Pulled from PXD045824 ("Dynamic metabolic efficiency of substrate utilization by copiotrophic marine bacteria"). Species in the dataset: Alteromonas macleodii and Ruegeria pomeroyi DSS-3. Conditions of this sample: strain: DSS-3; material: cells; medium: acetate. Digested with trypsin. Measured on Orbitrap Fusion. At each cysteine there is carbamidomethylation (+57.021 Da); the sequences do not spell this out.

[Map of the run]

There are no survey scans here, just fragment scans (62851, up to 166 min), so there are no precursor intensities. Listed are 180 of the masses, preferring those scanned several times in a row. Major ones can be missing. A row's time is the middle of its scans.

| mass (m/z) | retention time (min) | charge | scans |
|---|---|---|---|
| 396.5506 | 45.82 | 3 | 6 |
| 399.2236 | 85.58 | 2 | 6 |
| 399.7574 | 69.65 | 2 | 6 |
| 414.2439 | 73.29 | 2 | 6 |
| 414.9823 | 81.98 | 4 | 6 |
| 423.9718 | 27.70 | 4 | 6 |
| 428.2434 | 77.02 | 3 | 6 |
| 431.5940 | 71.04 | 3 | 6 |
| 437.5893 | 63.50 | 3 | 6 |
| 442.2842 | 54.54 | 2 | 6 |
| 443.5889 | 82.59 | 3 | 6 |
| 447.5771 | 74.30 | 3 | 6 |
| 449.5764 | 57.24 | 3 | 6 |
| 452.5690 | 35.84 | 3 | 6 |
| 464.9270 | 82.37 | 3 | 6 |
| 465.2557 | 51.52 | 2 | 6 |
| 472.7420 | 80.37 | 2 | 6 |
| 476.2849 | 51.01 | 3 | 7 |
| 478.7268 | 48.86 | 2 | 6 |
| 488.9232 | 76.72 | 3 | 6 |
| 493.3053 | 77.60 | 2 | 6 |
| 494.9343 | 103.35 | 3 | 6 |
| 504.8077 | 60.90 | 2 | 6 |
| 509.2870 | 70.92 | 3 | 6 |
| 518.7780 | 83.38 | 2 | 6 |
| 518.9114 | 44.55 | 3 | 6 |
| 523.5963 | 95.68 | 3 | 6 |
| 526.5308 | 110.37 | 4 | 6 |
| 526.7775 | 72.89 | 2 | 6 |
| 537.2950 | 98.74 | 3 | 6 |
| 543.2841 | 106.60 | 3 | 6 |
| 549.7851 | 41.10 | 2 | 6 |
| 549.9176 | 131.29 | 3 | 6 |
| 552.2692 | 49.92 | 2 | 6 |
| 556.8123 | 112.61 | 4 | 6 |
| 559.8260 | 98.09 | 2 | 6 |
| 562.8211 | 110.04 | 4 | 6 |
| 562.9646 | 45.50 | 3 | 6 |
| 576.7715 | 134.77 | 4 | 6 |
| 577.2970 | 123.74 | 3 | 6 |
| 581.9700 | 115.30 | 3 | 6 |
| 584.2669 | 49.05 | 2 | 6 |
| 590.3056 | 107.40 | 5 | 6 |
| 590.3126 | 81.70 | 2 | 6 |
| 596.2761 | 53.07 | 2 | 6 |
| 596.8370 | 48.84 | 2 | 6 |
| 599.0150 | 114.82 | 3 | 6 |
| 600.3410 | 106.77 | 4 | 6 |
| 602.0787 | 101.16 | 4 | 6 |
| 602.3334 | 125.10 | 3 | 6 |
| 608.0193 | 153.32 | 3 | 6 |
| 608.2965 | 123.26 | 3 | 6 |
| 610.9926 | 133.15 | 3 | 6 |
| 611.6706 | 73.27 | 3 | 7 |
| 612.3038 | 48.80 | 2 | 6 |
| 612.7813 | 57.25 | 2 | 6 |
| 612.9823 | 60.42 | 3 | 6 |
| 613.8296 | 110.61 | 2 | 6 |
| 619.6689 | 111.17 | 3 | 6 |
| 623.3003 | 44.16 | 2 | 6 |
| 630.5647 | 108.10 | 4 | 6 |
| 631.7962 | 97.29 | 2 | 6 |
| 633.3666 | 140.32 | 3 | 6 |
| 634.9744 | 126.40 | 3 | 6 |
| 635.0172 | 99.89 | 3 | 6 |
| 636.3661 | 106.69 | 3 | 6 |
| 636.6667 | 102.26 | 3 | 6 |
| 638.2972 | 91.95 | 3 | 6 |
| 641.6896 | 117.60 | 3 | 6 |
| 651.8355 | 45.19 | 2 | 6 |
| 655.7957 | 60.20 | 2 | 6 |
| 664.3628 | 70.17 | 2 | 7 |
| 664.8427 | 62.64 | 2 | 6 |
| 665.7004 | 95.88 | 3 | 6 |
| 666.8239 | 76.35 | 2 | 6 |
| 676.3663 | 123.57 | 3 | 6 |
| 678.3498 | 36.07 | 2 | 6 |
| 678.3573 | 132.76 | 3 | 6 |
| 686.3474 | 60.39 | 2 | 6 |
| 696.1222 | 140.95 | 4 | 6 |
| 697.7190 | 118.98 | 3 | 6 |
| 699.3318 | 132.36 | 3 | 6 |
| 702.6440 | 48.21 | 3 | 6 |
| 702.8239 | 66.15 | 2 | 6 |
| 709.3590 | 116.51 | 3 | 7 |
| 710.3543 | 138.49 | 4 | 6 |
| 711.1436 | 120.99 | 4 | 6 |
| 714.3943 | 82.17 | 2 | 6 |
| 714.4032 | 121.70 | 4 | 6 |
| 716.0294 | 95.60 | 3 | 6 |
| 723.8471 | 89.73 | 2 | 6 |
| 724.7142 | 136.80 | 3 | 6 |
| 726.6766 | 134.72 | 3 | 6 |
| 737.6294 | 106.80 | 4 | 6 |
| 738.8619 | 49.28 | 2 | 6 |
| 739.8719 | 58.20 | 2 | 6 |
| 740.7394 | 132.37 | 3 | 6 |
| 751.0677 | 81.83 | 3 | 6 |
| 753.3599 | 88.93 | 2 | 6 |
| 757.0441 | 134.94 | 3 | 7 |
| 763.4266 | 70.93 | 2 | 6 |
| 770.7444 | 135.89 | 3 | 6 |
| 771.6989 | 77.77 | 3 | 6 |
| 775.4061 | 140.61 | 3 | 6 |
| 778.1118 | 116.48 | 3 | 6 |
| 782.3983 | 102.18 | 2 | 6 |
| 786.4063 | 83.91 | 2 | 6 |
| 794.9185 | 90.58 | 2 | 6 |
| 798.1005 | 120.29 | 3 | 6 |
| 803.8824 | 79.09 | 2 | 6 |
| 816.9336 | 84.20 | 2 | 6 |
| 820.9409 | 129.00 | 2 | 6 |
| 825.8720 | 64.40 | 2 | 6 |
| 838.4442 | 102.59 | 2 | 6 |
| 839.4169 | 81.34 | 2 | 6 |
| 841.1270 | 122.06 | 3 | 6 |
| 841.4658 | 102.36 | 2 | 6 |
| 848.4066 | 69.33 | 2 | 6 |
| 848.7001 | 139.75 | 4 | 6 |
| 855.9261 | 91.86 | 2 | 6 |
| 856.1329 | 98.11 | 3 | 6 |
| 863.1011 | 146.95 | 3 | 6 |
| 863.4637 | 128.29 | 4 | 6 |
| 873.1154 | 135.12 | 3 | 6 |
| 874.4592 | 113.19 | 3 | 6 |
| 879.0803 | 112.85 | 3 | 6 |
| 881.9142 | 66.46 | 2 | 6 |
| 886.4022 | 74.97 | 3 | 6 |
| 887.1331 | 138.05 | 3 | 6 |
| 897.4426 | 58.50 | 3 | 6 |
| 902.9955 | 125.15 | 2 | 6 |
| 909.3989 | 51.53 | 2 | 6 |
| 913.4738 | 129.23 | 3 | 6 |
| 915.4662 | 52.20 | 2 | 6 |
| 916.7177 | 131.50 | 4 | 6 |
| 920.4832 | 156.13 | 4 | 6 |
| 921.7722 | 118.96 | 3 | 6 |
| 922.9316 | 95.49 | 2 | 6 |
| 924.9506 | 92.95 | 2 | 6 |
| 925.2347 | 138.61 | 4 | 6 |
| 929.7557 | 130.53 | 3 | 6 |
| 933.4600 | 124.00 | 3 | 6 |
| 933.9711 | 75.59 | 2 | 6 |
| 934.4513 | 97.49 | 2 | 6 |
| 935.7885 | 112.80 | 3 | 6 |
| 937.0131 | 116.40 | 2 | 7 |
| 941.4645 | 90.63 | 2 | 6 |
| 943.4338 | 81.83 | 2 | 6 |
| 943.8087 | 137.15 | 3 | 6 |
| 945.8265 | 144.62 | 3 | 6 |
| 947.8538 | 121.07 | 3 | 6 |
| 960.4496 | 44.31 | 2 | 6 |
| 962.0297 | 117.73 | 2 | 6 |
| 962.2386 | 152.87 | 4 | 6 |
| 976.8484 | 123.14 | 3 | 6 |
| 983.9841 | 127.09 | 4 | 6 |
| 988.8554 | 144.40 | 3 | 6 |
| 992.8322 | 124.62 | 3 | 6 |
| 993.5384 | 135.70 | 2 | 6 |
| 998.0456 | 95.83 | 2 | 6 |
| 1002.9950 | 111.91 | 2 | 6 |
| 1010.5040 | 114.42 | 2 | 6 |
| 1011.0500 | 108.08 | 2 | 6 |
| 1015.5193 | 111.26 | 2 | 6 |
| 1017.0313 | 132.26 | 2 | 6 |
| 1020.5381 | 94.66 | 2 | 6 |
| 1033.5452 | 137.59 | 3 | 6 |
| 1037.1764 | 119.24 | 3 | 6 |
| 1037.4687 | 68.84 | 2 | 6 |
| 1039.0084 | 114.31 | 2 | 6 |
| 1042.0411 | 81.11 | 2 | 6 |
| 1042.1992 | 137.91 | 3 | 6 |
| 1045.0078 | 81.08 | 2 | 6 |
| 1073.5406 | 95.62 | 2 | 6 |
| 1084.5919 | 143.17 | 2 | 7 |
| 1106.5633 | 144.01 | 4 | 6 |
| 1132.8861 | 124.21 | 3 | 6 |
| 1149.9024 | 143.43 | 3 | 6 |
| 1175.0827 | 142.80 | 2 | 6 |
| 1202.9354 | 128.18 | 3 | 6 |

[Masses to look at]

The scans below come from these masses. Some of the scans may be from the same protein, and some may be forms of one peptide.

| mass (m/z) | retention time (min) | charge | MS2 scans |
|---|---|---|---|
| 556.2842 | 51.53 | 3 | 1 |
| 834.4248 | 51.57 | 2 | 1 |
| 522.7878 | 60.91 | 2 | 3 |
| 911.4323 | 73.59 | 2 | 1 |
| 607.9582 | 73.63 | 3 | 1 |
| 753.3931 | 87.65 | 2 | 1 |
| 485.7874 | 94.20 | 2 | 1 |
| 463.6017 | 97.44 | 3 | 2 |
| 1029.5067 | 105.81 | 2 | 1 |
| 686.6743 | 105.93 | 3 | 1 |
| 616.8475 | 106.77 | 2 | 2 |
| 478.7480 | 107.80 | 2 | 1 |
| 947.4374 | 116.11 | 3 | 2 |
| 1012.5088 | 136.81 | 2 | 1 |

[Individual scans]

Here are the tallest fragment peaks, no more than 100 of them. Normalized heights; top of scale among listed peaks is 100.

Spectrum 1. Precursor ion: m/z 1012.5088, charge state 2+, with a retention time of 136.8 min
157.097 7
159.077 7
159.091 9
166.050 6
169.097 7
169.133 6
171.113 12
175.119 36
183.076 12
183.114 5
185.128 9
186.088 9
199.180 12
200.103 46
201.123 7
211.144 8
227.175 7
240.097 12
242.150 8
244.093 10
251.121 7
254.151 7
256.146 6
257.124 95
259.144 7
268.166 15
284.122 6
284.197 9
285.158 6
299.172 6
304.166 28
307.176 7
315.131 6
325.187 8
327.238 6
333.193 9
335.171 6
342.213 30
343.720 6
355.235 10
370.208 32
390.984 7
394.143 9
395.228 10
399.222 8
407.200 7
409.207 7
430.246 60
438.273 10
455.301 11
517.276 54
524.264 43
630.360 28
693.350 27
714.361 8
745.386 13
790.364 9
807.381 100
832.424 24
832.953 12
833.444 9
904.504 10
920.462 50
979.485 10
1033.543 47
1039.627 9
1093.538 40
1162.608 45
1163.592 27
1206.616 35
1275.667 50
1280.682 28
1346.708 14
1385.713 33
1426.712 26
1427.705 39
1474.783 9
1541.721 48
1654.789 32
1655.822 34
Peak labels: 257.124 b3 | 430.246 y3 | 517.276 y4 | 1541.721 y13 | 200.103 b2 | 1093.538 y9 | 1427.705 y12 M+1 | 1206.616 y10 | 370.208 b4 | 1654.789 y14 | 342.213 a4 | 630.360 y5 | 1426.712 y12 | 832.424 y7 | 745.386 y6 | 240.097 b3-NH3 | 183.076 b2-NH3 | 979.485 y8 | 284.197 int GLL | 333.193 y2 | 159.091 imm W | 399.222 int GLLD | 299.172 int QGL
Call: AQGLLDGYLNFSDISPWK
Certainty: 99%
Alternative assignments: n/a
From: DUF2326 domain-containing protein (SPO1235, Q5LU23)

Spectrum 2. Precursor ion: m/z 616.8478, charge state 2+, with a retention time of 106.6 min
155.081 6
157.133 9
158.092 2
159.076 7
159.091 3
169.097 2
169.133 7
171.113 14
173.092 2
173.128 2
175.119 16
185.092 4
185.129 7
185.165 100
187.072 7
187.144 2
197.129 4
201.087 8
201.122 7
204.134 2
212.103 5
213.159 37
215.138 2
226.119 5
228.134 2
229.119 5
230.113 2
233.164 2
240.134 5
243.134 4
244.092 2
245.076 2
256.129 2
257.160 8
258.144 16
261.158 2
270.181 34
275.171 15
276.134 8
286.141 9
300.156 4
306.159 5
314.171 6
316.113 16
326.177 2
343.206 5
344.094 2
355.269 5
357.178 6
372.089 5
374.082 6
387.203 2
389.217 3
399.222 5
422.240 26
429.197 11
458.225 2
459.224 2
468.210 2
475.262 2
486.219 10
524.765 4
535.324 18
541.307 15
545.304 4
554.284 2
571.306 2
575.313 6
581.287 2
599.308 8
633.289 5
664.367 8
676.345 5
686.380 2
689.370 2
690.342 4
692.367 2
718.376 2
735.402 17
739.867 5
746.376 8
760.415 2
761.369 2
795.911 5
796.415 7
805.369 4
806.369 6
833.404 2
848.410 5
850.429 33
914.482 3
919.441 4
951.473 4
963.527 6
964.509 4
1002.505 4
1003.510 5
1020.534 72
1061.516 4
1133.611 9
Peak labels: 185.165 a2 | 1020.534 y9 | 213.159 b2 | 270.181 b3 | 850.429 y7 | 422.240 y3 | 535.324 y4 | 735.402 y6 | 258.144 y2-NH3 | 316.113 int DAE | 275.171 y2 | 171.113 int LG | 429.197 int LDAE | 1133.611 y10 | 286.141 int GLD | 664.367 y5 | 257.160 y2-H2O | 201.087 int AE | 276.134 int FQ | 187.072 int DA | 201.122 int LD-CO | 159.076 int DA-CO | 314.171 int AEL | 357.178 int GLDA | 1003.510 y9-NH3 | 399.222 int LGLD | 229.119 int LD | 300.156 int LDA | 243.134 int EL | 389.217 int LFQ | 261.158 int LF | 833.404 y7-NH3 | 718.376 y6-NH3 | 233.164 int LF-CO | 173.092 int AE-CO | 215.138 int EL-CO
Call: VLGLDAELFQK
Certainty: 99%
Alternative assignments: n/a
From: DUF2326 domain-containing protein (SPO1235, Q5LU23)

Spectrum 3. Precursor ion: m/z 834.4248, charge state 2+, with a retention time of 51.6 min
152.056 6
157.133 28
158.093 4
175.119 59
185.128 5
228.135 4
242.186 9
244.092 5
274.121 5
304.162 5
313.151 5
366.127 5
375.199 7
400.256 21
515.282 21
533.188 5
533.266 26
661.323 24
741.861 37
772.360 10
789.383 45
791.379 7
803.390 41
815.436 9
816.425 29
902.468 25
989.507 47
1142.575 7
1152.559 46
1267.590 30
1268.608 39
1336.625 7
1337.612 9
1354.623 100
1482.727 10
Peak labels: 1354.623 y12 | 175.119 y1 | 989.507 y9 | 1152.559 y10 | 789.383 y7 | 741.861 y13^2 | 1267.590 y11 | 157.133 a2 | 533.266 y5 | 902.468 y8 | 661.323 y6 | 400.256 b4 | 515.282 b5 | 1482.727 y13 | 772.360 y7-NH3 | 242.186 int LK | 375.199 y3 | 366.127 int SDY | 304.162 y2 | 185.128 b2 | 158.093 y1-NH3
Call: ALKSDYSIQQGTAER picked at isotope +1
Certainty: 99%
Alternative assignments: n/a
From: DUF2326 domain-containing protein (SPO1235, Q5LU23)

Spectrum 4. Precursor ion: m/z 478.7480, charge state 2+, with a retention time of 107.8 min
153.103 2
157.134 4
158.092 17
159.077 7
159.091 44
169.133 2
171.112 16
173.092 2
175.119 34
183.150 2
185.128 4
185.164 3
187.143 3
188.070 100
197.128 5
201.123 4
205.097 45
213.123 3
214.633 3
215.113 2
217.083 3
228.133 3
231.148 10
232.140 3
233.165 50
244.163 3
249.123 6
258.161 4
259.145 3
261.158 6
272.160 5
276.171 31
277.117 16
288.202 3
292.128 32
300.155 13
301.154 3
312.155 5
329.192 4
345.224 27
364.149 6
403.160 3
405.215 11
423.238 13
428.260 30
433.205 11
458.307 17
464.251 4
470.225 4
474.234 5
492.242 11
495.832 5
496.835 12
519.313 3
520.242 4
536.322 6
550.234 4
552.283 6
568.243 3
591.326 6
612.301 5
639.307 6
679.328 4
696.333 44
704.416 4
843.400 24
Peak labels: 233.165 a2 | 205.097 y1 | 159.091 imm W | 696.333 y5 | 292.128 y2 | 843.400 y6 | 423.238 int FKF | 405.215 int KFE | 492.242 int KFES | 261.158 b2 | 552.283 int FKFE | 364.149 int FES | 536.322 b4 | 550.234 y4-H2O | 568.243 y4 | 403.160 y3-H2O
Call: LFKFESW
Certainty: 99%
Alternative assignments: n/a
From: DUF2326 domain-containing protein (SPO1235, Q5LU23)

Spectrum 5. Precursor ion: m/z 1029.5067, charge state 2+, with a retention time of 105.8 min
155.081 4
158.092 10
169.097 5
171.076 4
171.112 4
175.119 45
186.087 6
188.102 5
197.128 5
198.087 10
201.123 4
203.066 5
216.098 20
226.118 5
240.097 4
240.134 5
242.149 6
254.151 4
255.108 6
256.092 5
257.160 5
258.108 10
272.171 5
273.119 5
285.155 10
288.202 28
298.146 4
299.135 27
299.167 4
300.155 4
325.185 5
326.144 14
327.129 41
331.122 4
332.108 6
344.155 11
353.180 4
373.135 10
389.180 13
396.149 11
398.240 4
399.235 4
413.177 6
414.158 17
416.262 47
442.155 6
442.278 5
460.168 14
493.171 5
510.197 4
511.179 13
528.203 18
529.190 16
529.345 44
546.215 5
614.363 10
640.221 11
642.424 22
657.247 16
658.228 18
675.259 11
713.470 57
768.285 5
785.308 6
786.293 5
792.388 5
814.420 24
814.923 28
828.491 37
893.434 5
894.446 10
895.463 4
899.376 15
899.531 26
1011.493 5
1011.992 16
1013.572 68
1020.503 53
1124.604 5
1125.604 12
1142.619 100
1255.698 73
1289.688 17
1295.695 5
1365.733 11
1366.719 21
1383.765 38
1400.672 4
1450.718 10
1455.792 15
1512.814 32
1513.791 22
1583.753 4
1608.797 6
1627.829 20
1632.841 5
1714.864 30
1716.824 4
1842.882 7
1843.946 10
Peak labels: 1142.619 y10 | 1255.698 y11 | 1013.572 y9 | 713.470 y6 | 1020.503 parent-H2O^2 | 416.262 y3 | 175.119 y1 | 529.345 y4 | 327.129 b4-NH3 | 1383.765 y12 | 828.491 y7 | 1512.814 y13 | 1714.864 y15 | 814.923 y14^2 M+1 | 288.202 y2 | 899.531 y8 | 814.420 y14^2 | 642.424 y5 | 1366.719 y12-NH3 | 216.098 b2 | 1627.829 y14 | 658.228 b7-NH3 | 528.203 b6-H2O | 414.158 b5-NH3 | 657.247 b7-H2O | 529.190 b6-NH3 | 899.376 b9-NH3 | 460.168 int SDEQ | 326.144 b4-H2O | 1125.604 y10-NH3 | 675.259 b7 | 344.155 b4 | 1365.733 y12-H2O | 198.087 b2-H2O | 258.108 int EQ | 373.135 int DEQ | 158.092 y1-NH3 | 255.108 b3-H2O | 186.087 int NA | 785.308 b8-H2O | 413.177 b5-H2O | 332.108 int SDE | 242.149 int QL | 546.215 b6 | 188.102 a2 | 273.119 b3 | 786.293 b8-NH3 | 203.066 int SD | 1124.604 y10-H2O | 256.092 b3-NH3 | 399.235 y3-NH3 | 300.155 int DAL | 331.122 int GASD | 240.097 int EQ-H2O
Call: QSGASDEQLENADALLQLR
Certainty: 99%
Alternative assignments: n/a
From: DUF2326 domain-containing protein (SPO1235, Q5LU23)

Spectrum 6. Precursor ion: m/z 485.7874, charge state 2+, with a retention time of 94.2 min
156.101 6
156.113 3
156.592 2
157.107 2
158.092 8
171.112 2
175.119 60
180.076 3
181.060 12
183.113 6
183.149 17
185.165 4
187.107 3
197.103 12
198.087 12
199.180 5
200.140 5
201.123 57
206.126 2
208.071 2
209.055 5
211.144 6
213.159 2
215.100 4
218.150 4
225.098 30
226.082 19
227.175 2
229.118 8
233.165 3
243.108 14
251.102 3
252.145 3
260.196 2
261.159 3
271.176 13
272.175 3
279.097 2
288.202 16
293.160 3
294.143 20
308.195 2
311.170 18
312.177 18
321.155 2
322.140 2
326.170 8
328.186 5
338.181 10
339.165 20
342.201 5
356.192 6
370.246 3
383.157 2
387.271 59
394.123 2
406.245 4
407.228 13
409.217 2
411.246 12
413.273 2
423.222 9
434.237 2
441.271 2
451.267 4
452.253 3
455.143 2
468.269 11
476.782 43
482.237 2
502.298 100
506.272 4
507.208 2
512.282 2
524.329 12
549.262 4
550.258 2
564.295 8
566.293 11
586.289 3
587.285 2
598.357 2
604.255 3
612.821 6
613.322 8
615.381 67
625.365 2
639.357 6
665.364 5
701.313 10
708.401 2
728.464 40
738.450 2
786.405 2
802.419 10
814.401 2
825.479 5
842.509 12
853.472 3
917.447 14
Peak labels: 502.298 y4 | 615.381 y5 | 175.119 y1 | 387.271 y3 | 476.782 parent-H2O^2 | 728.464 y6 | 225.098 b2-H2O | 339.165 b3-NH3 | 226.082 b2-NH3 | 288.202 y2 | 243.108 b2 | 271.176 y2-NH3 | 842.509 y7 | 566.293 b5-H2O | 338.181 b3-H2O | 158.092 y1-NH3 | 356.192 b3 | 199.180 int LL-CO | 825.479 y7-NH3 | 328.186 int LDV | 665.364 b6-H2O | 342.201 int LLD | 185.165 int VI-CO | 451.267 b4-H2O | 452.253 b4-NH3 | 370.246 y3-NH3 | 213.159 int VI | 441.271 int LLDV | 157.107 y1-H2O | 227.175 int LL | 308.195 y5^2 | 598.357 y5-NH3
Call: QNLLDVIR
Certainty: 99%
Alternative assignments: n/a
From: DUF2326 domain-containing protein (SPO1235, Q5LU23)
Probable second peptide in the scan: DIPPLDYDLVHR/3 at m/z 484.92, with 229.118 b2 | 312.177 y2 | 326.170 b3 | 411.246 y3 | 423.222 b4 | 524.329 y4 | 639.357 y5 | 802.419 y6 | 814.401 b7 | 917.447 y7

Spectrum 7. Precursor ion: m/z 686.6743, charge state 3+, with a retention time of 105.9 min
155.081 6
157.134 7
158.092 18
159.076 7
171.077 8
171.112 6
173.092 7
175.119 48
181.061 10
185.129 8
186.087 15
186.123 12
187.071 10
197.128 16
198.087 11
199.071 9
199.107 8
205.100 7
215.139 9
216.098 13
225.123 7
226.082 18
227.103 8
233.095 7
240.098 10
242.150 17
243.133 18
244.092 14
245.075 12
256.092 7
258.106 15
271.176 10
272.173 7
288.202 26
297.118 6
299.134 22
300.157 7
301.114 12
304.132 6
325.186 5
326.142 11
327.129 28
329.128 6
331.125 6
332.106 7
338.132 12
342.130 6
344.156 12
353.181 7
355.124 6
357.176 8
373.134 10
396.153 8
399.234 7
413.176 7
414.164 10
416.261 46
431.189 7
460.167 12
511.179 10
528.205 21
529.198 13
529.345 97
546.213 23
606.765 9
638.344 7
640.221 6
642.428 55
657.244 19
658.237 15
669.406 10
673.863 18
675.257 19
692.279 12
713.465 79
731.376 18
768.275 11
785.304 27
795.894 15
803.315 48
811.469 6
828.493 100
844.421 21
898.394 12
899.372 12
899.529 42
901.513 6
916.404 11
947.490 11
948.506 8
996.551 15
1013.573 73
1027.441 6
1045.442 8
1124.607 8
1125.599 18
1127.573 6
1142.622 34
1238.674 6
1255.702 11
The same neutral mass as scan 5, at another charge and at about the same time. The peaks in common include that scan's y4, y5, y6, y7, y8, y9, y10 and y11.
Peak labels: 828.493 y7 | 529.345 y4 | 713.465 y6 | 1013.573 y9 | 642.428 y5 | 175.119 y1 | 803.315 b8 | 416.261 y3 | 899.529 y8 | 1142.622 y10 | 327.129 b4-NH3 | 785.304 b8-H2O | 288.202 y2 | 546.213 b6 | 528.205 b6-H2O | 657.244 b7-H2O | 675.257 b7 | 226.082 int EN-H2O | 158.092 y1-NH3 | 243.133 int LE | 242.150 int QL | 186.087 int NA | 996.551 y9-NH3 | 258.106 int EQ | 244.092 int EN | 216.098 b2 | 245.075 int DE | 899.372 b9-NH3 | 460.167 int SDEQ | 898.394 b9-H2O | 344.156 b4 | 301.114 int NAD | 198.087 b2-H2O | 326.142 b4-H2O | 1255.702 y11 | 916.404 b9 | 271.176 y2-NH3 | 240.098 int EQ-H2O | 187.071 int AD | 414.164 b5-NH3 | 373.134 int DEQ | 215.139 int LE-CO | 199.071 b2-NH3 | 1045.442 b10 | 185.129 int AL | 1124.607 y10-H2O | 357.176 int LEN | 157.134 int AL-CO | 332.106 int SDE | 225.123 int LE-H2O | 399.234 y3-NH3 | 300.157 int DAL | 431.189 b5 | 159.076 int AS | 413.176 b5-H2O | 256.092 b3-NH3 | 811.469 y7-NH3 | 331.125 int GASD | 1238.674 y11-NH3 | 355.124 int DEQ-H2O
Call: QSGASDEQLENADALLQLR
Certainty: 99%
Alternative assignments: n/a
From: DUF2326 domain-containing protein (SPO1235, Q5LU23)

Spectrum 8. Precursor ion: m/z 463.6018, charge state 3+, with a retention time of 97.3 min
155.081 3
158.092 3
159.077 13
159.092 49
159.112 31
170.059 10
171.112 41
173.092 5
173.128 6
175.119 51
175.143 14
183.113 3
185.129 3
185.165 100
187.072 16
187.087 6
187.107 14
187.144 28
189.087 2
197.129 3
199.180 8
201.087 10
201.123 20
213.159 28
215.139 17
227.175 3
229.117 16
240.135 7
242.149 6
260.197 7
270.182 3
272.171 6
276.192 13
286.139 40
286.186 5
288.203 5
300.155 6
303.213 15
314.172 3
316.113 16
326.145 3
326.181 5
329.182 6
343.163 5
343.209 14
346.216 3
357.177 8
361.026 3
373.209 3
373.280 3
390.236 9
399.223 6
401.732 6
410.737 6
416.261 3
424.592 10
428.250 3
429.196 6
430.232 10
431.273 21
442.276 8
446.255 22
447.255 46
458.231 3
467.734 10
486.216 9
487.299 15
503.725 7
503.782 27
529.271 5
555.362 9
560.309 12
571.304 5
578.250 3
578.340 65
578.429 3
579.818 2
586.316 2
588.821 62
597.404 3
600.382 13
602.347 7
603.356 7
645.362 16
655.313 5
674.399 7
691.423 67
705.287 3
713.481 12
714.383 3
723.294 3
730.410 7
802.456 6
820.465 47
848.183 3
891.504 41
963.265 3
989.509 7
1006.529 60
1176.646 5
Against scan 2, the neutral mass is about 156.10 Da heavier. Recurring here: scan 2's b2 and b3. Moved by the same mass: scan 2's y2 to 431.273 (y3 here), y3 to 578.340 (y4 here), y4 to 691.423 (y5 here), y5 to 820.465 (y6 here), y6 to 891.504 (y7 here).
Peak labels: 185.165 a2 | 691.423 y5 | 578.340 y4 | 588.821 y10^2 | 1006.529 y8 | 175.119 y1 | 820.465 y6 | 171.112 int LG | 891.504 y7 | 286.139 int GLD | 213.159 b2 | 446.255 y7^2 | 431.273 y3 | 201.123 int LD-CO | 187.072 int DA | 316.113 int DAE | 229.117 int LD | 645.362 y11^2 | 303.213 y2 | 159.077 int DA-CO | 560.309 y9^2 | 201.087 int AE | 357.177 int GLDA | 989.509 y8-NH3 | 674.399 y5-NH3 | 802.456 y6-H2O | 410.737 y6^2 | 399.223 int LGLD | 300.155 int LDA | 401.732 y6-H2O^2 | 429.196 int LDAE | 173.092 int AE-CO | 286.186 y2-NH3 | 1176.646 y10 | 158.092 y1-NH3 | 270.182 b3 | 314.172 int AEL | 346.216 y5^2 | 579.818 y10-H2O^2
Call: VLGLDAELFQKR
Certainty: 99%
Alternative assignments: n/a
From: DUF2326 domain-containing protein (SPO1235, Q5LU23)

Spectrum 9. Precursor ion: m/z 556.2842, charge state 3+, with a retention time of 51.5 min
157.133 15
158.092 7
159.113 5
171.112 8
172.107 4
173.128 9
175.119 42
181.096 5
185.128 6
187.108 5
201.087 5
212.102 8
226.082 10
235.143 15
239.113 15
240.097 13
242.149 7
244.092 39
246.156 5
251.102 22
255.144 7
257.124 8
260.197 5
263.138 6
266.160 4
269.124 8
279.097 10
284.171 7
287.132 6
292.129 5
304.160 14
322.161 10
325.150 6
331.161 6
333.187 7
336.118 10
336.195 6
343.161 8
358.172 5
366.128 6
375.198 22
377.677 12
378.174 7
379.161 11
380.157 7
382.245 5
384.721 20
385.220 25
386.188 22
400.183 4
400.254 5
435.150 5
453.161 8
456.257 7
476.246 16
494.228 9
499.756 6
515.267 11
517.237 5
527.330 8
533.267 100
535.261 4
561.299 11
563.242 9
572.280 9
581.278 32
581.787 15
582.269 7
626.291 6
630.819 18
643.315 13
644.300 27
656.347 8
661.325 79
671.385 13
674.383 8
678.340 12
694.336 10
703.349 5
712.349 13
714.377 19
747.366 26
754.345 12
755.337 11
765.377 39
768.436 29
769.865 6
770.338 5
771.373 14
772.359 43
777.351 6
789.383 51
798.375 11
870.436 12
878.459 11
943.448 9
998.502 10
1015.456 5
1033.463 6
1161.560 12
Peak labels: 533.267 y5 | 661.325 y6 | 789.383 y7 | 772.359 y7-NH3 | 175.119 y1 | 765.377 b7 | 644.300 y6-NH3 | 747.366 b7-H2O | 386.188 y7-H2O^2 | 251.102 int YS | 375.198 y3 | 476.246 y4 | 157.133 a2 | 304.160 y2 | 771.373 y7-H2O | 643.315 y6-H2O | 678.340 b6 | 878.459 b8 | 322.161 y6-H2O^2 | 279.097 int DY | 257.124 int QQ | 453.161 int SDYS | 242.149 int IQ | 158.092 y1-NH3 | 287.132 y2-NH3 | 366.128 int SDY | 331.161 int KSD | 185.128 b2 | 358.172 y3-NH3 | 400.254 b4 | 382.245 b4-H2O | 201.087 int AE
Call: ALKSDYSIQQGTAER
Certainty: 99%
Alternative assignments: n/a
From: DUF2326 domain-containing protein (SPO1235, Q5LU23)
Probable second peptide in the scan: AGDYVYQVDRDTHK/3 at m/z 556.27, with 244.092 b3 | 284.171 y2 | 385.220 y3 | 656.347 y5 | 870.436 y7 | 998.502 y8 | 1161.560 y9

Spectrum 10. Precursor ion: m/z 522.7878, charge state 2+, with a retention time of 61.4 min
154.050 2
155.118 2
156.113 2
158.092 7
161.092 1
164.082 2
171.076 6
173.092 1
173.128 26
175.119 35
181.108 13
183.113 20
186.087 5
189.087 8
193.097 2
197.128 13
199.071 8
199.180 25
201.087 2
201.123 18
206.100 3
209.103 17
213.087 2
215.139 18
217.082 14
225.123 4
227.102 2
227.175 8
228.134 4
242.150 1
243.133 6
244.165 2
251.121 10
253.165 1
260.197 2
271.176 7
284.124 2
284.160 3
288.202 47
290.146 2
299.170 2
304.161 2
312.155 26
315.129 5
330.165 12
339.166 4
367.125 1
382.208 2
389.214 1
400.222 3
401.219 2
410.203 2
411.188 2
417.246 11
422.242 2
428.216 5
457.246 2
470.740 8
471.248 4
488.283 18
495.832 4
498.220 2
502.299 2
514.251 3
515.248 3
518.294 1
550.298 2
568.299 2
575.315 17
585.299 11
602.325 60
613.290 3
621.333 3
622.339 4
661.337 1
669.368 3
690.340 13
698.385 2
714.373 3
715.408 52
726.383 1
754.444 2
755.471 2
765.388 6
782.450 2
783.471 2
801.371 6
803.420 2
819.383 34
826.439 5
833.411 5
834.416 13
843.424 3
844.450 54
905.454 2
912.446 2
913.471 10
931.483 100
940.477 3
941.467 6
Peak labels: 931.483 y8 | 602.325 y5 | 844.450 y7 | 715.408 y6 | 288.202 y2 | 175.119 y1 | 312.155 b3-H2O | 173.128 a2 | 183.113 b2-H2O | 201.123 b2 | 215.139 int EI-CO | 488.283 y4 | 217.082 int SE | 330.165 b3 | 417.246 y3 | 585.299 y5-NH3 | 913.471 y8-H2O | 189.087 int SE-CO | 199.071 int SE-H2O | 271.176 y2-NH3 | 158.092 y1-NH3 | 243.133 int EI | 186.087 int NA | 315.129 int NAE | 826.439 y7-H2O | 428.216 int EINA | 228.134 int IN | 225.123 int EI-H2O | 400.222 y3-NH3 | 698.385 y6-NH3 | 299.170 int INA | 201.087 int AE | 173.092 int AE-CO
Call: ISEINAEIR
Certainty: 99%
Alternative assignments: n/a
From: DUF2326 domain-containing protein (SPO1235, Q5LU23)
Probable second peptide in the scan: LLEDGTLER/2 at m/z 523.28, with 227.175 b2 | 304.161 y2 | 471.248 b4 | 518.294 y4 | 575.315 y5 | 690.340 y6 | 819.383 y7

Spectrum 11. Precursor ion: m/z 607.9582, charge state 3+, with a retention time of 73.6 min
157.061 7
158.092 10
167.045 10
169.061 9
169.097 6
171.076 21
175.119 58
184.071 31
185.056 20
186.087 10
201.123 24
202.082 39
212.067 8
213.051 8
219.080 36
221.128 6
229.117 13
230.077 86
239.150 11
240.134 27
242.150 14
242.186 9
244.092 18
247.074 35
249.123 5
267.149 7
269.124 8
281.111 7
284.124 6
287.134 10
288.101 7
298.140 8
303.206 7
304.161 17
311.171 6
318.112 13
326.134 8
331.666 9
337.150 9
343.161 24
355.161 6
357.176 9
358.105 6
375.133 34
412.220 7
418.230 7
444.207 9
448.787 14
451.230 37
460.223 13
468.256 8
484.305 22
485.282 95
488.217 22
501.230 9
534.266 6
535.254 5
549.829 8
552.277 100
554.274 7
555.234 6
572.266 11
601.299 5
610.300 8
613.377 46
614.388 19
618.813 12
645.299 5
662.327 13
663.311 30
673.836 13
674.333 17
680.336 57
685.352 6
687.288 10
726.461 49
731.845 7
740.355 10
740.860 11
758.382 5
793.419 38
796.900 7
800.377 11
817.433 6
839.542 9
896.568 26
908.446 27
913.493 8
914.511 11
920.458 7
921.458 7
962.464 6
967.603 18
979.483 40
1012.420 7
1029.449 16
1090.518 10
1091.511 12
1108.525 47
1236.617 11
Peak labels: 552.277 y4 | 230.077 b2 | 175.119 y1 | 680.336 y5 | 1108.525 y9 | 979.483 y8 | 202.082 a2 | 793.419 y6 | 451.230 y3 | 663.311 y5-NH3 | 908.446 y7 | 343.161 b3 | 201.123 int DI-CO | 244.092 int DQ | 304.161 y2 | 674.333 y11-NH3^2 | 1029.449 b9 | 242.150 int LQ | 673.836 y11-H2O^2 | 662.327 y5-H2O | 229.117 int DI | 618.813 y10^2 | 740.860 y12^2 M+1 | 1236.617 y10 | 740.355 y12^2 | 287.134 y2-NH3 | 158.092 y1-NH3 | 1090.518 y9-H2O | 331.666 y5-H2O^2 | 444.207 int KEAD | 357.176 int IDQ | 501.230 int DQKE | 610.300 y10-NH3^2 | 213.051 b2-NH3 | 212.067 b2-H2O | 326.134 b3-NH3 | 796.900 y13^2 | 1012.420 b9-NH3 | 731.845 y12-NH3^2 | 962.464 y8-NH3 | 221.128 int TF-CO | 534.266 y4-H2O | 249.123 int TF | 535.254 y4-NH3
Call: NDIDQKEADLQTFER
Certainty: 99%
Alternative assignments: n/a
From: DUF2326 domain-containing protein (SPO1235, Q5LU23)
Probable second peptide in the scan: DMAGLLKPAAAR/2 at m/z 607.34, with 247.074 b2 | 318.112 b3 | 375.133 b4 | 485.282 y5 | 488.217 b5 | 601.299 b6 | 613.377 y6 | 726.461 y7 | 839.542 y8 | 896.568 y9 | 967.603 y10

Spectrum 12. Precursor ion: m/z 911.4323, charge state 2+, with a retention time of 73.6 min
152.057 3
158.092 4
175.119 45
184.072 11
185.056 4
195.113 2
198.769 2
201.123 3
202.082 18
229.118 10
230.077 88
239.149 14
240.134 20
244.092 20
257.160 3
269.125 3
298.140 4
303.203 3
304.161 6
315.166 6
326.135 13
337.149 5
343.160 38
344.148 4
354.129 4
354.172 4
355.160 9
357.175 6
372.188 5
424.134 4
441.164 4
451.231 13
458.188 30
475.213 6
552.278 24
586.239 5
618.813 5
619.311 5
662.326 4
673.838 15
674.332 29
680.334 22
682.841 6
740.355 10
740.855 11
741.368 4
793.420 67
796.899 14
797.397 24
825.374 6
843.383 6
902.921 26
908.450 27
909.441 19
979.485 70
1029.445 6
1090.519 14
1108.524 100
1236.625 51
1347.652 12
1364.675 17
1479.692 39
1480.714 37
Same neutral mass as scan 11, in a different charge state and at about the same time. Shared peaks include that scan's y6, y7, y8, y9, y10, y10^2, y12^2 and y13^2.
Peak labels: 1108.524 y9 | 230.077 b2 | 979.485 y8 | 793.420 y6 | 1236.625 y10 | 175.119 y1 | 1479.692 y12 | 343.160 b3 | 458.188 b4 | 674.332 y11-NH3^2 | 908.450 y7 | 902.921 parent-NH3^2 | 552.278 y4 | 797.397 y13^2 M+1 | 680.334 y5 | 244.092 int DQ | 202.082 a2 | 1364.675 y11 | 673.838 y11-H2O^2 | 796.899 y13^2 | 1090.519 y9-H2O | 326.135 b3-NH3 | 451.231 y3 | 1347.652 y11-NH3 | 740.855 y12^2 M+1 | 229.118 int DI | 740.355 y12^2 | 357.175 int IDQ | 682.841 y11^2 | 304.161 y2 | 843.383 b7 | 825.374 b7-H2O | 1029.445 b9 | 315.166 a3 | 619.311 y10^2 M+1 | 372.188 int DQK | 618.813 y10^2 | 441.164 b4-NH3 | 158.092 y1-NH3 | 662.326 y5-H2O | 201.123 int DI-CO | 257.160 int QK
Call: NDIDQKEADLQTFER
Certainty: 99%
Alternative assignments: n/a
From: DUF2326 domain-containing protein (SPO1235, Q5LU23)

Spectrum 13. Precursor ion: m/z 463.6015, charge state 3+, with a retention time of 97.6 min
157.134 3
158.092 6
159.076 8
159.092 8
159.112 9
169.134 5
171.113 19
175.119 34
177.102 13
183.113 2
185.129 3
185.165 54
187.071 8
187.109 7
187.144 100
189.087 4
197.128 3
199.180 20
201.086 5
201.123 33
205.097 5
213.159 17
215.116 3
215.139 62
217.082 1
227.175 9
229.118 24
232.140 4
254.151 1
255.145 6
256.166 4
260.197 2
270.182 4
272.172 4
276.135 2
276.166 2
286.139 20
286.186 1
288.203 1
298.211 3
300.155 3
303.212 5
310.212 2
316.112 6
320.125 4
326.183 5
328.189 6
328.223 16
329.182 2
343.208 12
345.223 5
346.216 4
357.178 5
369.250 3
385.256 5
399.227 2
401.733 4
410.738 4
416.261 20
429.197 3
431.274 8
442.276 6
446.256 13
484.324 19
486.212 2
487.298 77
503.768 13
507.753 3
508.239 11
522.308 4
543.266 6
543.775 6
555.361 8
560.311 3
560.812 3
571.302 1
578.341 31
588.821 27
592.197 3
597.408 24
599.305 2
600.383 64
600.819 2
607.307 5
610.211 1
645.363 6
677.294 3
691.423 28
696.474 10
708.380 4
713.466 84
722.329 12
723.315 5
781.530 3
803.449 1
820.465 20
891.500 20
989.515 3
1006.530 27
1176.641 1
The same precursor as scan 8 and at about the same time. Recurring here: scan 8's y6^2, y7, y7^2, y8, y9^2, y10, y10^2 and y11^2.
Peak labels: 185.165 a2 | 175.119 y1 | 578.341 y4 | 691.423 y5 | 588.821 y10^2 | 1006.530 y8 | 286.139 int GLD | 820.465 y6 | 891.500 y7 | 213.159 b2 | 446.256 y7^2 | 503.768 y8^2 | 431.274 y3 | 158.092 y1-NH3 | 316.112 int DAE | 645.363 y11^2 | 303.212 y2 | 357.178 int GLDA | 410.738 y6^2 | 401.733 y6-H2O^2 | 270.182 b3 | 346.216 y5^2 | 560.812 y9^2 M+1 | 560.311 y9^2 | 429.197 int LDAE | 300.155 int LDA | 989.515 y8-NH3 | 1176.641 y10 | 286.186 y2-NH3 | 803.449 y6-NH3
Call: VLGLDAELFQKR
Certainty: 99%
Alternative assignments: n/a
From: DUF2326 domain-containing protein (SPO1235, Q5LU23)
Probable second peptide in the scan: TLLIAALGR/2 at m/z 464.30, with 215.139 b2 | 232.140 y2 | 328.223 b3 | 345.223 y3 | 416.261 y4 | 487.298 y5 | 600.383 y6 | 713.466 y7

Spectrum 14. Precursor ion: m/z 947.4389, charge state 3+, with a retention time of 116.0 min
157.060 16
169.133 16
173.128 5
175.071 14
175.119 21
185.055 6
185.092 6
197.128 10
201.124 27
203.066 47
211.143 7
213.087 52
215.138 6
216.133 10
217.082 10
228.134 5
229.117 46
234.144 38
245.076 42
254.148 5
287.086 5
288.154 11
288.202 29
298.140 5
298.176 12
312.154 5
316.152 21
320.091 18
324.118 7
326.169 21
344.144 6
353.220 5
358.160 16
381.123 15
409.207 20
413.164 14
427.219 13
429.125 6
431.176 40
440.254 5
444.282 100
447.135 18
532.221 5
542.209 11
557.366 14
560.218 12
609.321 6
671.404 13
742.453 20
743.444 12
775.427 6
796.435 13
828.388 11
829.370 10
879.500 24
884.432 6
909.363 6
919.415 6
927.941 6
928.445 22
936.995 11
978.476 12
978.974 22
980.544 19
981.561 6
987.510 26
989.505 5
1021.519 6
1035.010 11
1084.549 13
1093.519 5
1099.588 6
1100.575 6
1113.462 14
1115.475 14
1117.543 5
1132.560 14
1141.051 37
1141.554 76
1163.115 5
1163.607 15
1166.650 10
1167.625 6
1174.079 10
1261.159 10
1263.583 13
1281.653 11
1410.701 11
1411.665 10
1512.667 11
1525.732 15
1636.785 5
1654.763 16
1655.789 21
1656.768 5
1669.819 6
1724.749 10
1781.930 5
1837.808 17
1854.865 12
Peak labels: 444.282 y4 | 1141.554 y20^2 M+1 | 203.066 b2 | 431.176 b4 | 234.144 y2 | 1141.051 y20^2 | 879.500 y8 | 978.974 y17^2 M+1 | 316.152 b3 | 326.169 int PDL | 742.453 y7 | 980.544 y9 | 358.160 int LDE | 1654.763 y14 | 1525.732 y13 | 557.366 y5 | 175.071 a2 | 413.164 b4-H2O | 427.219 int PDLT | 671.404 y6 | 560.218 b5 | 1854.865 y16 | 978.476 y17^2 | 298.176 int PLS | 1035.010 y18^2 | 542.209 b5-H2O | 288.154 a3 | 1410.701 y12 | 1281.653 y11 | 1166.650 y10 | 216.133 y2-H2O | 927.941 y16^2 | 185.055 b2-H2O | 344.144 int DLD | 884.432 y15^2 | 440.254 y8^2 | 532.221 a5 | 298.140 b3-H2O | 1636.785 y14-H2O
Call: SDLDEPDLTSLEDEDWTHANLPLSK
Certainty: 99%
Alternative assignments: n/a
From: DUF2326 domain-containing protein (SPO1235, Q5LU23)

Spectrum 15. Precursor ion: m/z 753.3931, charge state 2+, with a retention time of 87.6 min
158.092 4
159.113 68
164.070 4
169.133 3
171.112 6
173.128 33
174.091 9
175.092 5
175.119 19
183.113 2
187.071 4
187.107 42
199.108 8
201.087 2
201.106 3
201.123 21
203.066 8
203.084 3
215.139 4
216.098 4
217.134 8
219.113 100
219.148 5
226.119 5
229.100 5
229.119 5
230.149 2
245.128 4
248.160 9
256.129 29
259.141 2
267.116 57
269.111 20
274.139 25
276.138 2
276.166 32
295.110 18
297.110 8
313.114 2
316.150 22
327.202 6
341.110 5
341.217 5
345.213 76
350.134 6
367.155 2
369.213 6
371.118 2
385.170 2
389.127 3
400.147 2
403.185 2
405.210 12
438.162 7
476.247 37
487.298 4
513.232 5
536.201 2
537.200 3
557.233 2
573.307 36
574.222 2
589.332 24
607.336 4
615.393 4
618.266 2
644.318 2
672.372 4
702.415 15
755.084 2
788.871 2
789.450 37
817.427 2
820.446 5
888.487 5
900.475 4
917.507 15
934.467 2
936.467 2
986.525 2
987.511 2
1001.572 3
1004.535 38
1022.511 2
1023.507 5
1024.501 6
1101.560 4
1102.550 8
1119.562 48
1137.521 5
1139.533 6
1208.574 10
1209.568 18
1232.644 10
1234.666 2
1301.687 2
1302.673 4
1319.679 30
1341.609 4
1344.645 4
Peak labels: 159.113 a2 | 1119.562 y10 | 187.107 b2 | 1004.535 y9 | 789.450 y7 | 476.247 y4 | 173.128 int SL-CO | 276.166 y2 | 1319.679 y12 | 256.129 b3-H2O | 274.139 b3 | 589.332 y5 | 316.150 int SLD | 201.123 int SL | 175.119 y1 | 702.415 y6 | 917.507 y8 | 405.210 y3 | 1232.644 y11 | 203.066 int DS | 369.213 b4-H2O | 229.119 int LD | 216.098 int SQ | 158.092 y1-NH3 | 900.475 y8-NH3 | 986.525 y9-H2O | 183.113 int SL-H2O | 259.141 y2-NH3 | 201.087 int AE | 987.511 y9-NH3
Call: SVSLDSQSLLAETR
Certainty: 99%
Alternative assignments: n/a
From: DUF2326 domain-containing protein (SPO1235, Q5LU23)

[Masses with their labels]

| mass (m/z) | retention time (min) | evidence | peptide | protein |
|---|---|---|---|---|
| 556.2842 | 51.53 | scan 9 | ALKSDYSIQQGTAER | DUF2326 domain-containing protein (Q5LU23) |
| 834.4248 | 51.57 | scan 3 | ALKSDYSIQQGTAER picked at isotope +1 | DUF2326 domain-containing protein (Q5LU23) |
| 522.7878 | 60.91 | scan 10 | ISEINAEIR | DUF2326 domain-containing protein (Q5LU23) |
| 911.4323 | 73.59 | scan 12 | NDIDQKEADLQTFER | DUF2326 domain-containing protein (Q5LU23) |
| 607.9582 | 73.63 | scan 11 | NDIDQKEADLQTFER | DUF2326 domain-containing protein (Q5LU23) |
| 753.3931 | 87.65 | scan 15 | SVSLDSQSLLAETR | DUF2326 domain-containing protein (Q5LU23) |
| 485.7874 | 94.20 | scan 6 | QNLLDVIR | DUF2326 domain-containing protein (Q5LU23) |
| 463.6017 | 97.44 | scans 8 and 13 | VLGLDAELFQKR | DUF2326 domain-containing protein (Q5LU23) |
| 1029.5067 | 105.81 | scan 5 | QSGASDEQLENADALLQLR | DUF2326 domain-containing protein (Q5LU23) |
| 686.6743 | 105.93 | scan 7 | QSGASDEQLENADALLQLR | DUF2326 domain-containing protein (Q5LU23) |
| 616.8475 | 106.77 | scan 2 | VLGLDAELFQK | DUF2326 domain-containing protein (Q5LU23) |
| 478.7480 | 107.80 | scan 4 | LFKFESW | DUF2326 domain-containing protein (Q5LU23) |
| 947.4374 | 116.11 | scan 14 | SDLDEPDLTSLEDEDWTHANLPLSK | DUF2326 domain-containing protein (Q5LU23) |
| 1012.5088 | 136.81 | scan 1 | AQGLLDGYLNFSDISPWK | DUF2326 domain-containing protein (Q5LU23) |

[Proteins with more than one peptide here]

- Scans 1, 2, 3, 4, 5, 6, 7, 8, 9, 10, 11, 12, 13, 14 and 15: 11 peptides of DUF2326 domain-containing protein (SPO1235, Q5LU23). These scans cover residues 107-149, 187-198, 203-236, 389-397, 418-432, 436-449, 538-545 and 592-598 of its 598 residues.